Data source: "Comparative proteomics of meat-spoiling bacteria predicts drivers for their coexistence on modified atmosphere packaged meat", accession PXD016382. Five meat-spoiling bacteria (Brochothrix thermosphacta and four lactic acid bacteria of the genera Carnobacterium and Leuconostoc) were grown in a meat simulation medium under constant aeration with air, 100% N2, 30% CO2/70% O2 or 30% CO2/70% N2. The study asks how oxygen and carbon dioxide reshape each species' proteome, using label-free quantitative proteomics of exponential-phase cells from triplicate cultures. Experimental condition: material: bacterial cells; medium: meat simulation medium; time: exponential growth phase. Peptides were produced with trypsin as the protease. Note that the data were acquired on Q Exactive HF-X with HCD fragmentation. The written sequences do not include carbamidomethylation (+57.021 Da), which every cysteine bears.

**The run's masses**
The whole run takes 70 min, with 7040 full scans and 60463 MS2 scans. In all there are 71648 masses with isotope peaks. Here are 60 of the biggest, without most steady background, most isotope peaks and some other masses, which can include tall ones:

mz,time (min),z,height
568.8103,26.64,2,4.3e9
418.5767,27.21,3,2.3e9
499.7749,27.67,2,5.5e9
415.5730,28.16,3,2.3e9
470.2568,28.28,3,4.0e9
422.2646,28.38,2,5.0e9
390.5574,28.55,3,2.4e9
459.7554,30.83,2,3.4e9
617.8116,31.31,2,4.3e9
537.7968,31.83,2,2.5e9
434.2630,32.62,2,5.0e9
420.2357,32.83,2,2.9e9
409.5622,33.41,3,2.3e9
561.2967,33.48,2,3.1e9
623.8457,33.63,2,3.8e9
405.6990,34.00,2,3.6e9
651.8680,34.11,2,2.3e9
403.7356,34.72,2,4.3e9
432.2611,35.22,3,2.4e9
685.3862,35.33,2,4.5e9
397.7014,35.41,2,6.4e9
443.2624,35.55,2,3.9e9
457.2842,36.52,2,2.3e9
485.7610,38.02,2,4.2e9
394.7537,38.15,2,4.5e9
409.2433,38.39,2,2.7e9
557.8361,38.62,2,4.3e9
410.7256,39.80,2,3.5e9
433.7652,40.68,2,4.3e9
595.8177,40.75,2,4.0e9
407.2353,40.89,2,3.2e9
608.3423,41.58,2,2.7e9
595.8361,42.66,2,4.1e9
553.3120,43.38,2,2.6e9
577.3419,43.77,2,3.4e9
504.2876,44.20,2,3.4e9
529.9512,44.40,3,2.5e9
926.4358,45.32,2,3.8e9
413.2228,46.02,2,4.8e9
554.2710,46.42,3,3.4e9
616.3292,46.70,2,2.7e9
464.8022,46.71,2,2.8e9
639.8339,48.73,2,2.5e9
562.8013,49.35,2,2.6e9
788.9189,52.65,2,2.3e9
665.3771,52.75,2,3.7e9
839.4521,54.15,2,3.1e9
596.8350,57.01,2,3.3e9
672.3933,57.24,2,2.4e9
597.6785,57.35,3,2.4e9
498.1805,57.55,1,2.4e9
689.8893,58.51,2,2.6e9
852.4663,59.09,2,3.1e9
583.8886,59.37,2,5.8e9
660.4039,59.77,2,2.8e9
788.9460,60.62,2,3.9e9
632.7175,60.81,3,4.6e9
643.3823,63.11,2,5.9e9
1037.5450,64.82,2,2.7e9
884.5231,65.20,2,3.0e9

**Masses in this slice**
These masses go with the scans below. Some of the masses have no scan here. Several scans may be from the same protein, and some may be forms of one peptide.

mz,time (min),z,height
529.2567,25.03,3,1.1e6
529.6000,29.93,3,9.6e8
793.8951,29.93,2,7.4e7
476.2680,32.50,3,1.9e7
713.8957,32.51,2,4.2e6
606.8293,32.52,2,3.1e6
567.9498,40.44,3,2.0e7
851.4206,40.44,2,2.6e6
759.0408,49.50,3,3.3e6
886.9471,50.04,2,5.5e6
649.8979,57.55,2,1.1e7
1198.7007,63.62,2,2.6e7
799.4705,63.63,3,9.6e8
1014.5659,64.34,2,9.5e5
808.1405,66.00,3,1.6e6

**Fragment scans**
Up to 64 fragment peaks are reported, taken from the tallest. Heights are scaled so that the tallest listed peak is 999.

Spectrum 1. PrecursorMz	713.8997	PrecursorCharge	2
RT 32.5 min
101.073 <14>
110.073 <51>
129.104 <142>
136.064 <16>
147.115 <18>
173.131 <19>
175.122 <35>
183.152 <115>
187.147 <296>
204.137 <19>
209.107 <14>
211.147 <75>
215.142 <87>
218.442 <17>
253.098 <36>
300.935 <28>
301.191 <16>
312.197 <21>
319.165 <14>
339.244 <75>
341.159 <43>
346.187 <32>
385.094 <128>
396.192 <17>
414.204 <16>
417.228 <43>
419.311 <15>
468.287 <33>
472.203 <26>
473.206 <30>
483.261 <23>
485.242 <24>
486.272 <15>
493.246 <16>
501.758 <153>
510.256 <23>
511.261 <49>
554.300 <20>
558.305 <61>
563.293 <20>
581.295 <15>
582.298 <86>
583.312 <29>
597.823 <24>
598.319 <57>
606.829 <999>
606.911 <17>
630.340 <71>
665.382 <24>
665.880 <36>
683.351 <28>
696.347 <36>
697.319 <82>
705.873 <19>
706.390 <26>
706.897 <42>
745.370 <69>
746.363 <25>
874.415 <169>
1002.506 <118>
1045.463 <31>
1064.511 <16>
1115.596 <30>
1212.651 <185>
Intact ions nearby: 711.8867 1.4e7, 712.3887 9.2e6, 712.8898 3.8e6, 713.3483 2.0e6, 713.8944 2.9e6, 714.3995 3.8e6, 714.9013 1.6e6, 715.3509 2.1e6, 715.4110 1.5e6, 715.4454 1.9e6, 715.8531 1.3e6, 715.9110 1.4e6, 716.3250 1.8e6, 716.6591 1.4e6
Candidate: TIPLKEDNVAGNR
Certainty: 99%
Next best: nothing close
Protein: DUF1444 domain-containing protein (CNY62_10180, A0A1D2LFM5)
Labelled peaks:
175.122 → y1
346.187 → y3
417.228 → y4
630.340 → y6
745.370 → y7
874.415 → y8
1002.506 → y9
501.758 → y9++
1115.596 → y10
558.305 → y10++
1212.651 → y11
606.829 → y11++
215.142 → b2
312.197 → b3
493.246 → y9-NH3++
597.823 → y11-H2O++
598.319 → y11-NH3++
187.147 → a2
183.152 → internal-IP-CO
211.147 → internal-IP
339.244 → internal-PLK
468.287 → internal-PLKE

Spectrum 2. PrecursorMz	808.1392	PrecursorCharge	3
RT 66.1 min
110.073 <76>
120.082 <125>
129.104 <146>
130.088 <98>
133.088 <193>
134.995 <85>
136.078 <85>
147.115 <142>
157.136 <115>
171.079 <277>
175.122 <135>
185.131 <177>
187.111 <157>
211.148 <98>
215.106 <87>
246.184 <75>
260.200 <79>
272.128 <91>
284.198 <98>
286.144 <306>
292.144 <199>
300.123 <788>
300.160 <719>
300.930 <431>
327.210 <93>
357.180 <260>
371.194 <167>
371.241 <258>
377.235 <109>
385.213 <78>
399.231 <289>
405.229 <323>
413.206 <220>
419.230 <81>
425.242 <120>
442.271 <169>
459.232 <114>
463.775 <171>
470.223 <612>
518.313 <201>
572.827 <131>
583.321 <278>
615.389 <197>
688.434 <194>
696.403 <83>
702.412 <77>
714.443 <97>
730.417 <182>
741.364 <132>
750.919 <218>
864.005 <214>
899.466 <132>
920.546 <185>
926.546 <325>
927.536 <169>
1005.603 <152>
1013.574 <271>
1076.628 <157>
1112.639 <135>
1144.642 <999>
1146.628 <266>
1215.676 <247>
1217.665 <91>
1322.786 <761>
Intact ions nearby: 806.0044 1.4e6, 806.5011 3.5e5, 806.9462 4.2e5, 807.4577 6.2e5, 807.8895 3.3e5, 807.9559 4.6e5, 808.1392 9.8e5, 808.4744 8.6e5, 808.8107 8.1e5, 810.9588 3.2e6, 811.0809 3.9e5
Candidate: [Delta:H(2)C(2)]-SGELGILPGHIPLVSPVDIDIVR
Certainty: 90%
Next best: nothing close
Protein: ATP synthase epsilon chain (atpC, A0A1D2LG01)
Labelled peaks:
175.122 → y1
615.389 → y5
730.417 → y6
926.546 → y8
463.775 → y8++
1013.574 → y9
1112.639 → y10
1322.786 → y12
864.005 → y16++
920.546 → y17++
1005.603 → y19++
171.079 → b2
300.123 → b3
413.206 → b4
583.321 → b6
696.403 → b7
272.128 → a3
385.213 → a4
284.198 → internal-LGI
292.144 → internal-PGH
300.160 → internal-GEL
357.180 → internal-GELG
405.229 → internal-LPGH
425.242 → internal-PVDI
110.073 → Imm-H

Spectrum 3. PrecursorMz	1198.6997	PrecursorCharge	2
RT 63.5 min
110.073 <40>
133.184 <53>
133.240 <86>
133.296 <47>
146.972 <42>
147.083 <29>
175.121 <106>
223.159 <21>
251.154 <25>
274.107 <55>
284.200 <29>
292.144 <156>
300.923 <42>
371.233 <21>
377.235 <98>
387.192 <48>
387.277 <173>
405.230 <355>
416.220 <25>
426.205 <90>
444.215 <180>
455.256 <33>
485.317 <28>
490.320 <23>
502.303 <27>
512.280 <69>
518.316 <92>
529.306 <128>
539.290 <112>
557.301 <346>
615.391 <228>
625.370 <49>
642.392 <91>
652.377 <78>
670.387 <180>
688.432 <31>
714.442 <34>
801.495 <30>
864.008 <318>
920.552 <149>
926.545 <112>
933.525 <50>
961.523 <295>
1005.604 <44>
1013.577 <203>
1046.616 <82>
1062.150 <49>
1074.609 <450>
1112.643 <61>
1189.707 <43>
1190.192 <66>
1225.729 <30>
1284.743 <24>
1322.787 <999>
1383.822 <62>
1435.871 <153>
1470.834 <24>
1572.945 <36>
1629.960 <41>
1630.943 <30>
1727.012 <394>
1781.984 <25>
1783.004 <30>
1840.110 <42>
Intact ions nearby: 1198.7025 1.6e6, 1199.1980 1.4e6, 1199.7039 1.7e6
Relative to scan 2, the neutral mass is about 26.01 Da lighter. The peaks in common include scan 2's y5, y8, y9, y10, y12, y16++, y17++ and y19++. Moved by the same mass: that scan's b3 to 274.107, b4 to 387.192, b6 to 557.301, b7 to 670.387.
Candidate: SGELGILPGHIPLVSPVDIDIVR
Certainty: 99%
Next best: nothing close
Protein: ATP synthase epsilon chain (atpC, A0A1D2LG01)
Labelled peaks:
175.121 → y1
387.277 → y3
502.303 → y4
615.391 → y5
926.545 → y8
1013.577 → y9
1112.643 → y10
1225.729 → y11
1322.787 → y12
1435.871 → y13
1572.945 → y14
1629.960 → y15
1727.012 → y16
864.008 → y16++
1840.110 → y17
920.552 → y17++
1005.604 → y19++
1062.150 → y20++
274.107 → b3
387.192 → b4
444.215 → b5
557.301 → b6
670.387 → b7
961.523 → b10
1074.609 → b11
1284.743 → b13
1383.822 → b14
426.205 → b5-H2O
539.290 → b6-H2O
652.377 → b7-H2O
416.220 → a5
529.306 → a6
642.392 → a7
933.525 → a10
1046.616 → a11
1190.192 → precursor-NH3++
223.159 → internal-HI-CO
251.154 → internal-HI
284.200 → internal-LGI
292.144 → internal-PGH
405.230 → internal-LPGH
110.073 → Imm-H

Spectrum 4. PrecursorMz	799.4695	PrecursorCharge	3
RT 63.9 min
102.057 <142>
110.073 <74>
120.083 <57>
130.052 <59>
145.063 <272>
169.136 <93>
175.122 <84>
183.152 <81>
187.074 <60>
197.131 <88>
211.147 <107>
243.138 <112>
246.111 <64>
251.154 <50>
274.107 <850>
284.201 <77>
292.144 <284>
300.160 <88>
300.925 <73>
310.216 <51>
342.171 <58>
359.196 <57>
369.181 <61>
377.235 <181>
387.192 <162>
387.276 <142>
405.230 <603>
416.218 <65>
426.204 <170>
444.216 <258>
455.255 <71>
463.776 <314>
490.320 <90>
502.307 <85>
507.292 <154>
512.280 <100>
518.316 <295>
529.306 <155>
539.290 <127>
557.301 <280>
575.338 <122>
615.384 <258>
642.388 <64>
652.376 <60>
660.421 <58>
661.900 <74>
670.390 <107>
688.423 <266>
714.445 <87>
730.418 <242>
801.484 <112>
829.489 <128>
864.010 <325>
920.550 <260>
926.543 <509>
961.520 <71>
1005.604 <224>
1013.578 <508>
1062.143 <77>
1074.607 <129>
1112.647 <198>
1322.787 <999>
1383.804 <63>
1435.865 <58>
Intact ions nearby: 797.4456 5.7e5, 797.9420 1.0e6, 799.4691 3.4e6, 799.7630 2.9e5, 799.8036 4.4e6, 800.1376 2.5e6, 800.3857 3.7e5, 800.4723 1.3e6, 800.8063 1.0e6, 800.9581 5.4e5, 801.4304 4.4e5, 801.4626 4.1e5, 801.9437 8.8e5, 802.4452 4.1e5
Same neutral mass as scan 3, at another charge and at about the same time. Shared peaks include that scan's y9, y10, y12, y13, y16++, y17++, y19++ and y20++.
Candidate: SGELGILPGHIPLVSPVDIDIVR
Certainty: 99%
Next best: nothing close
Protein: ATP synthase epsilon chain (atpC, A0A1D2LG01)
Labelled peaks:
175.122 → y1
387.276 → y3
502.307 → y4
615.384 → y5
730.418 → y6
829.489 → y7
926.543 → y8
463.776 → y8++
1013.578 → y9
507.292 → y9++
1112.647 → y10
1322.787 → y12
661.900 → y12++
1435.865 → y13
864.010 → y16++
920.550 → y17++
1005.604 → y19++
1062.143 → y20++
145.063 → b2
274.107 → b3
387.192 → b4
444.216 → b5
557.301 → b6
670.390 → b7
961.520 → b10
1074.607 → b11
369.181 → b4-H2O
426.204 → b5-H2O
539.290 → b6-H2O
652.376 → b7-H2O
246.111 → a3
359.196 → a4
416.218 → a5
529.306 → a6
642.388 → a7
169.136 → internal-PV-CO
183.152 → internal-LP-CO
187.074 → internal-GE
197.131 → internal-PV
211.147 → internal-LP
243.138 → internal-EL
251.154 → internal-HI
284.201 → internal-LGI
292.144 → internal-PGH
300.160 → internal-GEL
310.216 → internal-PLV
405.230 → internal-LPGH
102.057 → Imm-E
110.073 → Imm-H

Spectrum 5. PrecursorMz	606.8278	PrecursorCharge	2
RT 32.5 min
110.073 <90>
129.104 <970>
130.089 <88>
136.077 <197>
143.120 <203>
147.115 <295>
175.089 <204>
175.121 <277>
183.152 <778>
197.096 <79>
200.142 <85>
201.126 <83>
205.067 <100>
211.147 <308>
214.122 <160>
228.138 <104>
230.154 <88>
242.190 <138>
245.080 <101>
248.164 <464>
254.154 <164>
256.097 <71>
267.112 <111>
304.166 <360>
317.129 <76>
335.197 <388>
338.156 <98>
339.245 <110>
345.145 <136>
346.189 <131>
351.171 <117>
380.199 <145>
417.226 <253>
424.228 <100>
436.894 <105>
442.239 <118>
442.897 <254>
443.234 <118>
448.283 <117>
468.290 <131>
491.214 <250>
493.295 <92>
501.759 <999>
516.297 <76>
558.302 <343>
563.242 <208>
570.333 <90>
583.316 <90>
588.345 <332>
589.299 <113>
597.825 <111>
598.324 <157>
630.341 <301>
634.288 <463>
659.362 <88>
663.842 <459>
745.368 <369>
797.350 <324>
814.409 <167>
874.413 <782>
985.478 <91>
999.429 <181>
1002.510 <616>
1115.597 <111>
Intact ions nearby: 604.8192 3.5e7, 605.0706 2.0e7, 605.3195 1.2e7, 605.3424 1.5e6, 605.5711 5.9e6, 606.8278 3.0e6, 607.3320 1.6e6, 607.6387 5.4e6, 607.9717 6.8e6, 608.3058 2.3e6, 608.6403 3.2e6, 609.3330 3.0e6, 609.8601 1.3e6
Compared with scan 1, this peptide measures about 214.14 Da lighter. The two peak together, so the shorter may have broken off the longer in the ion source. Shared peaks include that scan's y4, y6, y7, y8, y9, y9++, y10 and y10++.
Candidate: PLKEDNVAGNR
Certainty: 99%
Next best: nothing close
Protein: DUF1444 domain-containing protein (CNY62_10180, A0A1D2LFM5)
Labelled peaks:
175.121 → y1
346.189 → y3
417.226 → y4
516.297 → y5
630.341 → y6
745.368 → y7
874.413 → y8
1002.510 → y9
501.759 → y9++
1115.597 → y10
558.302 → y10++
211.147 → b2
339.245 → b3
468.290 → b4
583.316 → b5
985.478 → y9-NH3
183.152 → a2
597.825 → precursor-H2O++
228.138 → internal-VAG
598.324 → precursor-H2O++ 13C

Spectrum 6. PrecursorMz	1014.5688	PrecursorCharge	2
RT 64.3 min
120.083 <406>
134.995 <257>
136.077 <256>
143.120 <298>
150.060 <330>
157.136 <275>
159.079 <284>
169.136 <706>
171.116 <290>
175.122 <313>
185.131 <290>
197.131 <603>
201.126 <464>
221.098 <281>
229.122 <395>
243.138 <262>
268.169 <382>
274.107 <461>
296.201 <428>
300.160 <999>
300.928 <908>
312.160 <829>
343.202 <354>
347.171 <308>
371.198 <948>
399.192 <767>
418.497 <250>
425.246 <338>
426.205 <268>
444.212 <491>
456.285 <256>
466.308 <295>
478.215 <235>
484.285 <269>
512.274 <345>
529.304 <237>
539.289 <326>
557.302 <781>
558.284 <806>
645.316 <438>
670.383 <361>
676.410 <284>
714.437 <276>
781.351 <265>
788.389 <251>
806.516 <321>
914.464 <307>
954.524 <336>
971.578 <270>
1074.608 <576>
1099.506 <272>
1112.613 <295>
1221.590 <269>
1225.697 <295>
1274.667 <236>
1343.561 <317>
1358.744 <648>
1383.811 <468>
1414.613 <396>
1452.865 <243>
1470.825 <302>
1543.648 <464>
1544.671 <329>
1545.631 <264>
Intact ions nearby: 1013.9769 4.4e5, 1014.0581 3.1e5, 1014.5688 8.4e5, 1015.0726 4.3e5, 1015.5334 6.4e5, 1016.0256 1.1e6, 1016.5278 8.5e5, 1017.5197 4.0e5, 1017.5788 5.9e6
Against scan 3, the neutral mass is about 368.26 Da lighter. Shared peaks include scan 3's b3, b5, b6, b7, b11 and b14. Moved by the same mass: scan 3's y8 to 558.284 (y5 here), y9 to 645.316 (y6 here), y12 to 954.524 (y9 here), y16 to 1358.744 (y13 here).
Candidate: SGELGILPGHIPLVSPVDID
Certainty: 90%
Next best: nothing close
Protein: ATP synthase epsilon chain (atpC, A0A1D2LG01)
Labelled peaks:
558.284 → y5
645.316 → y6
954.524 → y9
1358.744 → y13
274.107 → b3
444.212 → b5
557.302 → b6
670.383 → b7
1074.608 → b11
1383.811 → b14
1470.825 → b15
229.122 → y2-H2O
426.205 → b5-H2O
539.289 → b6-H2O
529.304 → a6
268.169 → internal-LPG
300.160 → internal-GEL
312.160 → internal-PVD
399.192 → internal-SPVD
425.246 → internal-PVDI

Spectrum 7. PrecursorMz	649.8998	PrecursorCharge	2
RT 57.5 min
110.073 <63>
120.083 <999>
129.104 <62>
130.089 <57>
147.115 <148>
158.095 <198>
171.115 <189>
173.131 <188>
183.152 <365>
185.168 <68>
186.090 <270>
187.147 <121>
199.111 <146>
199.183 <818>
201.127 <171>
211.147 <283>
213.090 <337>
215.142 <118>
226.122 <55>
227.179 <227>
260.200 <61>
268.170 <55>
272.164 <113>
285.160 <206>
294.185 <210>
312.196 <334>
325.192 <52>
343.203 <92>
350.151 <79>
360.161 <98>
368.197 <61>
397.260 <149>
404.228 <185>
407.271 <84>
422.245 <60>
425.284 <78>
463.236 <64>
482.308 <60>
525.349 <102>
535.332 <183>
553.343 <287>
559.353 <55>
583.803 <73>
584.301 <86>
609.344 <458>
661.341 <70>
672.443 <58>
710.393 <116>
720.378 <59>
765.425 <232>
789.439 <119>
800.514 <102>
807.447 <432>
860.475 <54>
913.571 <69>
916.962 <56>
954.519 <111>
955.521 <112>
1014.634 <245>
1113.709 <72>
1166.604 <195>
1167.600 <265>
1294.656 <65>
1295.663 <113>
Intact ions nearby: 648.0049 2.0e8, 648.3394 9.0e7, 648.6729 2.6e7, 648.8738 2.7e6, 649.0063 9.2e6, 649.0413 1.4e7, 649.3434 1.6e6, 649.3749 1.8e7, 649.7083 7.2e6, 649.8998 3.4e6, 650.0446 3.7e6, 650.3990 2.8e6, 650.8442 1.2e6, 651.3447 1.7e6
Candidate: NAVTIQLAELVK
Certainty: 90%
Next best: nothing close
Protein: DUF1444 domain-containing protein (CNY62_10180, A0A1D2LFM5)
Labelled peaks:
147.115 → y1
559.353 → y5
672.443 → y6
1014.634 → y9
1113.709 → y10
186.090 → b2
285.160 → b3
129.104 → y1-H2O
130.089 → y1-NH3
368.197 → b4-H2O
609.344 → b6-H2O
158.095 → a2

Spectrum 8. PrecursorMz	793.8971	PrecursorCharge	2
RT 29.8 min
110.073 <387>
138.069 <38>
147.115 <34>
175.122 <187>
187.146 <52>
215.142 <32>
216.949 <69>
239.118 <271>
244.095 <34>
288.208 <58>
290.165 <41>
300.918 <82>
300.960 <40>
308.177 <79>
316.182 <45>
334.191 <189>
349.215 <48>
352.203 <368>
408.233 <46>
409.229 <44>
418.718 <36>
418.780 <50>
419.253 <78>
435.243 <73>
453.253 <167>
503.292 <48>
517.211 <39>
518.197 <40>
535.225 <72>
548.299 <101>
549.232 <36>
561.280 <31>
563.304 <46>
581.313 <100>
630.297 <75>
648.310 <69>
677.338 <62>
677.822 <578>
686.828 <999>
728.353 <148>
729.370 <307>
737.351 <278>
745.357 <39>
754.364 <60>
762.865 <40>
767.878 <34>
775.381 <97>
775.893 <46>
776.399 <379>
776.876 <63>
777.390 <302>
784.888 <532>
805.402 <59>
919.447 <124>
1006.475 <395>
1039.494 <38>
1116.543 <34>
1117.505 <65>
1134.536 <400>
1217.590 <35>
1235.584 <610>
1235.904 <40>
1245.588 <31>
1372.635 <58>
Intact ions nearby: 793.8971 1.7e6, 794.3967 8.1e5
Candidate: LTHTQSNQEEMLR
Certainty: 99%
Next best: nothing close
Protein: ATP synthase epsilon chain (atpC, A0A1D2LG01)
Labelled peaks:
175.122 → y1
288.208 → y2
419.253 → y3
548.299 → y4
677.338 → y5
805.402 → y6
919.447 → y7
1006.475 → y8
1134.536 → y9
1235.584 → y10
1372.635 → y11
686.828 → y11++
737.351 → y12++
215.142 → b2
352.203 → b3
453.253 → b4
581.313 → b5
1039.494 → b9
1117.505 → y9-NH3
677.822 → y11-H2O++
728.353 → y12-H2O++
334.191 → b3-H2O
435.243 → b4-H2O
563.304 → b5-H2O
187.146 → a2
784.888 → precursor-H2O++
239.118 → internal-TH
518.197 → internal-QEEM
110.073 → Imm-H

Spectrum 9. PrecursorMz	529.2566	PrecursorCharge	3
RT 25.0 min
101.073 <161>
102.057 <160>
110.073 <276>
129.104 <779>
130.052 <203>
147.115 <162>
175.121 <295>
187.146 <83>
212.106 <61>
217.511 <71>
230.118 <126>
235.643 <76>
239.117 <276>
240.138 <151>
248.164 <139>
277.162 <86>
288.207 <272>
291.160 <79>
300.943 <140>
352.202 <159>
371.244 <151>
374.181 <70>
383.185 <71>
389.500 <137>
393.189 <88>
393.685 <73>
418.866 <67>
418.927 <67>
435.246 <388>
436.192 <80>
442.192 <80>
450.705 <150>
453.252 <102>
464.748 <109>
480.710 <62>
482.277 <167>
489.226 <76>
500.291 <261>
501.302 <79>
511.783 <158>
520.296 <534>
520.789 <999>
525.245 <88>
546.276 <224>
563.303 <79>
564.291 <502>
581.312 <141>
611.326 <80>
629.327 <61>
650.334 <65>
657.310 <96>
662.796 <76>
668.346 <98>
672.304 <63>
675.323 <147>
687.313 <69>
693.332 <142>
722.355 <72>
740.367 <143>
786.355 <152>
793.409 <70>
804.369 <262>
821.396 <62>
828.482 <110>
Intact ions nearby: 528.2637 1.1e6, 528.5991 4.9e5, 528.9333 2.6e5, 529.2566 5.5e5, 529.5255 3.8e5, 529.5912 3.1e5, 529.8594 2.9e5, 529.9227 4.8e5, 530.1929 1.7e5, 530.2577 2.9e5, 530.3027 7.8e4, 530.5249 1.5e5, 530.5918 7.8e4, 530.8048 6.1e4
Compared with scan 8, this peptide measures about 1.03 Da lighter. The peaks in common include scan 8's b3, b4, b5, y1 and y2.
Candidate: LTHTQSN[Ammonia-loss]QEEM[Oxidation]LR
Certainty: 70%
Next best: nothing close
Protein: ATP synthase epsilon chain (atpC, A0A1D2LG01), if the peptide is right
Labelled peaks:
175.121 → y1
288.207 → y2
435.246 → y3
564.291 → y4
693.332 → y5
821.396 → y6
352.202 → b3
453.252 → b4
581.312 → b5
291.160 → b5++
668.346 → b6
383.185 → b7++
371.244 → y3-CH4SO
500.291 → y4-CH4SO
546.276 → y4-H2O
675.323 → y5-H2O
804.369 → y6-NH3
450.705 → y7-H2O++
563.303 → b5-H2O
650.334 → b6-H2O
374.181 → b7-H2O++
187.146 → a2
101.073 → Imm-Q
102.057 → Imm-E
110.073 → Imm-H

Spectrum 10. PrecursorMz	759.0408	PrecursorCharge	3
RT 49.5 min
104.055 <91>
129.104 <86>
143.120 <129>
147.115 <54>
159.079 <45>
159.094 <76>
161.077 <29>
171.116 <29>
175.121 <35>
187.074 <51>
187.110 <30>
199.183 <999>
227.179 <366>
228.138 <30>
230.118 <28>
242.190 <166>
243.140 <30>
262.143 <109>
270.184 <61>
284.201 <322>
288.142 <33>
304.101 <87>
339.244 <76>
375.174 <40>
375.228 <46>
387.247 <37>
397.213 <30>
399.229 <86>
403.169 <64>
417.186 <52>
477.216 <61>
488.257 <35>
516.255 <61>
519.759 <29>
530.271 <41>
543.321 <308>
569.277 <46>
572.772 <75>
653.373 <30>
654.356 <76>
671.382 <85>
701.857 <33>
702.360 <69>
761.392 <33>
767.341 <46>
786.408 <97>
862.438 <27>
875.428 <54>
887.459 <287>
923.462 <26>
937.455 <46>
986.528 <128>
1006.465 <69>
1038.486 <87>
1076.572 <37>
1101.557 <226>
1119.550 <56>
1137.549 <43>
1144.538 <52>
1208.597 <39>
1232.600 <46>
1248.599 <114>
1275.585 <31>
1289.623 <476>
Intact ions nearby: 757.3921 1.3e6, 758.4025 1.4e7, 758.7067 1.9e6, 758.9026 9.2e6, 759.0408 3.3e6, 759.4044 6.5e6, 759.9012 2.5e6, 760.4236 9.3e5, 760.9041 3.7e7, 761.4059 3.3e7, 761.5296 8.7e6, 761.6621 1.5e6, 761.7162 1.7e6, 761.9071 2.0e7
Candidate: DAEGKEHWIAVN[Deamidated]GGFLETDGK at M+1
Certainty: 70%
Next best: nothing close
Protein: ATP synthase epsilon chain (atpC, A0A1D2LG01), if the peptide is right
Labelled peaks:
147.115 → y1
923.462 → y9
1038.486 → y10
1208.597 → y12
187.074 → b2
767.341 → b7
477.216 → b8++
1137.549 → b10
569.277 → b10++
129.104 → y1-H2O
187.110 → y2-NH3
1119.550 → y11-H2O
159.079 → a2
159.094 → Imm-W

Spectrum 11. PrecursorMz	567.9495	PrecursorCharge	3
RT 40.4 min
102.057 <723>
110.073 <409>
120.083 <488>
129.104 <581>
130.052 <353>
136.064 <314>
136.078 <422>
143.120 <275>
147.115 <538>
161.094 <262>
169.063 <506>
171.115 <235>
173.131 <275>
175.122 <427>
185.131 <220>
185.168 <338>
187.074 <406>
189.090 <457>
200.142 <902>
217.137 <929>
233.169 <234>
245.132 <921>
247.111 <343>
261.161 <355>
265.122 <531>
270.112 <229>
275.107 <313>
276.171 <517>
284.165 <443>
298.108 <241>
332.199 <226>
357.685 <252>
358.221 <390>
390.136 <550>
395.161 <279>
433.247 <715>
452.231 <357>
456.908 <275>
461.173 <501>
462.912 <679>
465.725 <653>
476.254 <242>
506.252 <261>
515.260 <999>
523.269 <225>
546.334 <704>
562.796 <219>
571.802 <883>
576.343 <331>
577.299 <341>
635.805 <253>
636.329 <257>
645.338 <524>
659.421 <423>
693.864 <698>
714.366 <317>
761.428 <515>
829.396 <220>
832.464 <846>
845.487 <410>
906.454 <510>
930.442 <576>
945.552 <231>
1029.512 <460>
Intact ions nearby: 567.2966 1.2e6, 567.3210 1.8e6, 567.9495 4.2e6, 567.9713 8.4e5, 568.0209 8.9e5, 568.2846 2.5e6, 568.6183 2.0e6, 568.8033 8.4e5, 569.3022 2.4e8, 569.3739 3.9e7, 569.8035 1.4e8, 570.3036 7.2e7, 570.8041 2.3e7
Candidate: EGEPFIVTDHTAETR
Certainty: 99%
Next best: nothing close
Protein: DUF1444 domain-containing protein (CNY62_10180, A0A1D2LFM5)
Labelled peaks:
175.122 → y1
276.171 → y2
476.254 → y4
577.299 → y5
714.366 → y6
357.685 → y6++
829.396 → y7
930.442 → y8
465.725 → y8++
1029.512 → y9
515.260 → y9++
571.802 → y10++
645.338 → y11++
693.864 → y12++
462.912 → y12+++
187.074 → b2
506.252 → y9-H2O++
562.796 → y10-H2O++
636.329 → y11-H2O++
169.063 → b2-H2O
298.108 → b3-H2O
395.161 → b4-H2O
102.057 → a1
358.221 → internal-PFI
110.073 → Imm-H
120.083 → Imm-F
Likely also present: TSIANAIAGSTK [z=2] - y1 147.115, b2 189.090, y6 576.343, y8 761.428, y9 832.464, y10 945.552

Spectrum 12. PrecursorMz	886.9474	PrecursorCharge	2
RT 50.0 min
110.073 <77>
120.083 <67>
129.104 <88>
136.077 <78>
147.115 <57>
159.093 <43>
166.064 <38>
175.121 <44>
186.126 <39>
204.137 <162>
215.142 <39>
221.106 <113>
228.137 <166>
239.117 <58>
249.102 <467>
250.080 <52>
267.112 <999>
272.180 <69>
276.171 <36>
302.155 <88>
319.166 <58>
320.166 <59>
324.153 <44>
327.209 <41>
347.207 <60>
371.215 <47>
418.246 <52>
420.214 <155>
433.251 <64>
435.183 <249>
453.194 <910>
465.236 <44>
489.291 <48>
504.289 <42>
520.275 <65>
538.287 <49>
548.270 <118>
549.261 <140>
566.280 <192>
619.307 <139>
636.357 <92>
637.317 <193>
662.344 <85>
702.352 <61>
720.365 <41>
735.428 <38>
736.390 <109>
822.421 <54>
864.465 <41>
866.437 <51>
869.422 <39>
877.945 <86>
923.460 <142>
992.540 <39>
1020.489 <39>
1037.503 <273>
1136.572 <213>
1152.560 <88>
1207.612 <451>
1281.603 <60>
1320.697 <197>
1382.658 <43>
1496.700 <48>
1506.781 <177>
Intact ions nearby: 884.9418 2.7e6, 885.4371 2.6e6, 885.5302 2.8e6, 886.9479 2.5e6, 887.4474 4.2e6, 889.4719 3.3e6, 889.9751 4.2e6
Candidate: EHWIAVNGGFLETDGK
Certainty: 99%
Next best: nothing close
Protein: ATP synthase epsilon chain (atpC, A0A1D2LG01)
Labelled peaks:
147.115 → y1
204.137 → y2
319.166 → y3
420.214 → y4
549.261 → y5
662.344 → y6
866.437 → y8
923.460 → y9
1037.503 → y10
1136.572 → y11
1207.612 → y12
1320.697 → y13
1506.781 → y14
822.421 → y15++
267.112 → b2
453.194 → b3
566.280 → b4
637.317 → b5
736.390 → b6
129.104 → y1-H2O
186.126 → y2-H2O
249.102 → b2-H2O
435.183 → b3-H2O
548.270 → b4-H2O
619.307 → b5-H2O
239.117 → a2
538.287 → a4
877.945 → precursor-H2O++
371.215 → internal-WIA
110.073 → Imm-H
120.083 → Imm-F
159.093 → Imm-W

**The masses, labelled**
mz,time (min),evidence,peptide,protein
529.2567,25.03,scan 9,LTHTQSN[Ammonia-loss]QEEM[Oxidation]LR (uncertain),"atpC, if the peptide is right"
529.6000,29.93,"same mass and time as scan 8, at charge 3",LTHTQSNQEEMLR,atpC
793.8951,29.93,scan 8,LTHTQSNQEEMLR,atpC
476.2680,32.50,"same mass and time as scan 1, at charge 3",TIPLKEDNVAGNR,DUF1444 domain-containing protein (A0A1D2LFM5)
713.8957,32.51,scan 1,TIPLKEDNVAGNR,DUF1444 domain-containing protein (A0A1D2LFM5)
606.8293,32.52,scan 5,PLKEDNVAGNR,DUF1444 domain-containing protein (A0A1D2LFM5)
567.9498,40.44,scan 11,EGEPFIVTDHTAETR,DUF1444 domain-containing protein (A0A1D2LFM5)
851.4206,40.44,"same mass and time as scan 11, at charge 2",EGEPFIVTDHTAETR,DUF1444 domain-containing protein (A0A1D2LFM5)
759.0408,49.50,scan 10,DAEGKEHWIAVN[Deamidated]GGFLETDGK at M+1 (uncertain),"atpC, if the peptide is right"
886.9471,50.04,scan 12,EHWIAVNGGFLETDGK,atpC
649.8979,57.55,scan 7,NAVTIQLAELVK,DUF1444 domain-containing protein (A0A1D2LFM5)
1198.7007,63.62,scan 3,SGELGILPGHIPLVSPVDIDIVR,atpC
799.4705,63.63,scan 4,SGELGILPGHIPLVSPVDIDIVR,atpC
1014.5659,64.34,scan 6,SGELGILPGHIPLVSPVDID,atpC
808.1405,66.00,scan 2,[Delta:H(2)C(2)]-SGELGILPGHIPLVSPVDIDIVR,atpC

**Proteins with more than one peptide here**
- Scans 1, 5, 7 and 11: 4 peptides of DUF1444 domain-containing protein (CNY62_10180, A0A1D2LFM5). These scans cover residues 41-52, 104-118 and 157-169 of its 266 residues.
- Scans 2, 3, 4, 6, 8 and 12: 4 peptides of ATP synthase epsilon chain (atpC, A0A1D2LG01). These scans cover residues 29-51, 59-74 and 105-117 of its 135 residues. Scans 9 and 10 may belong here too.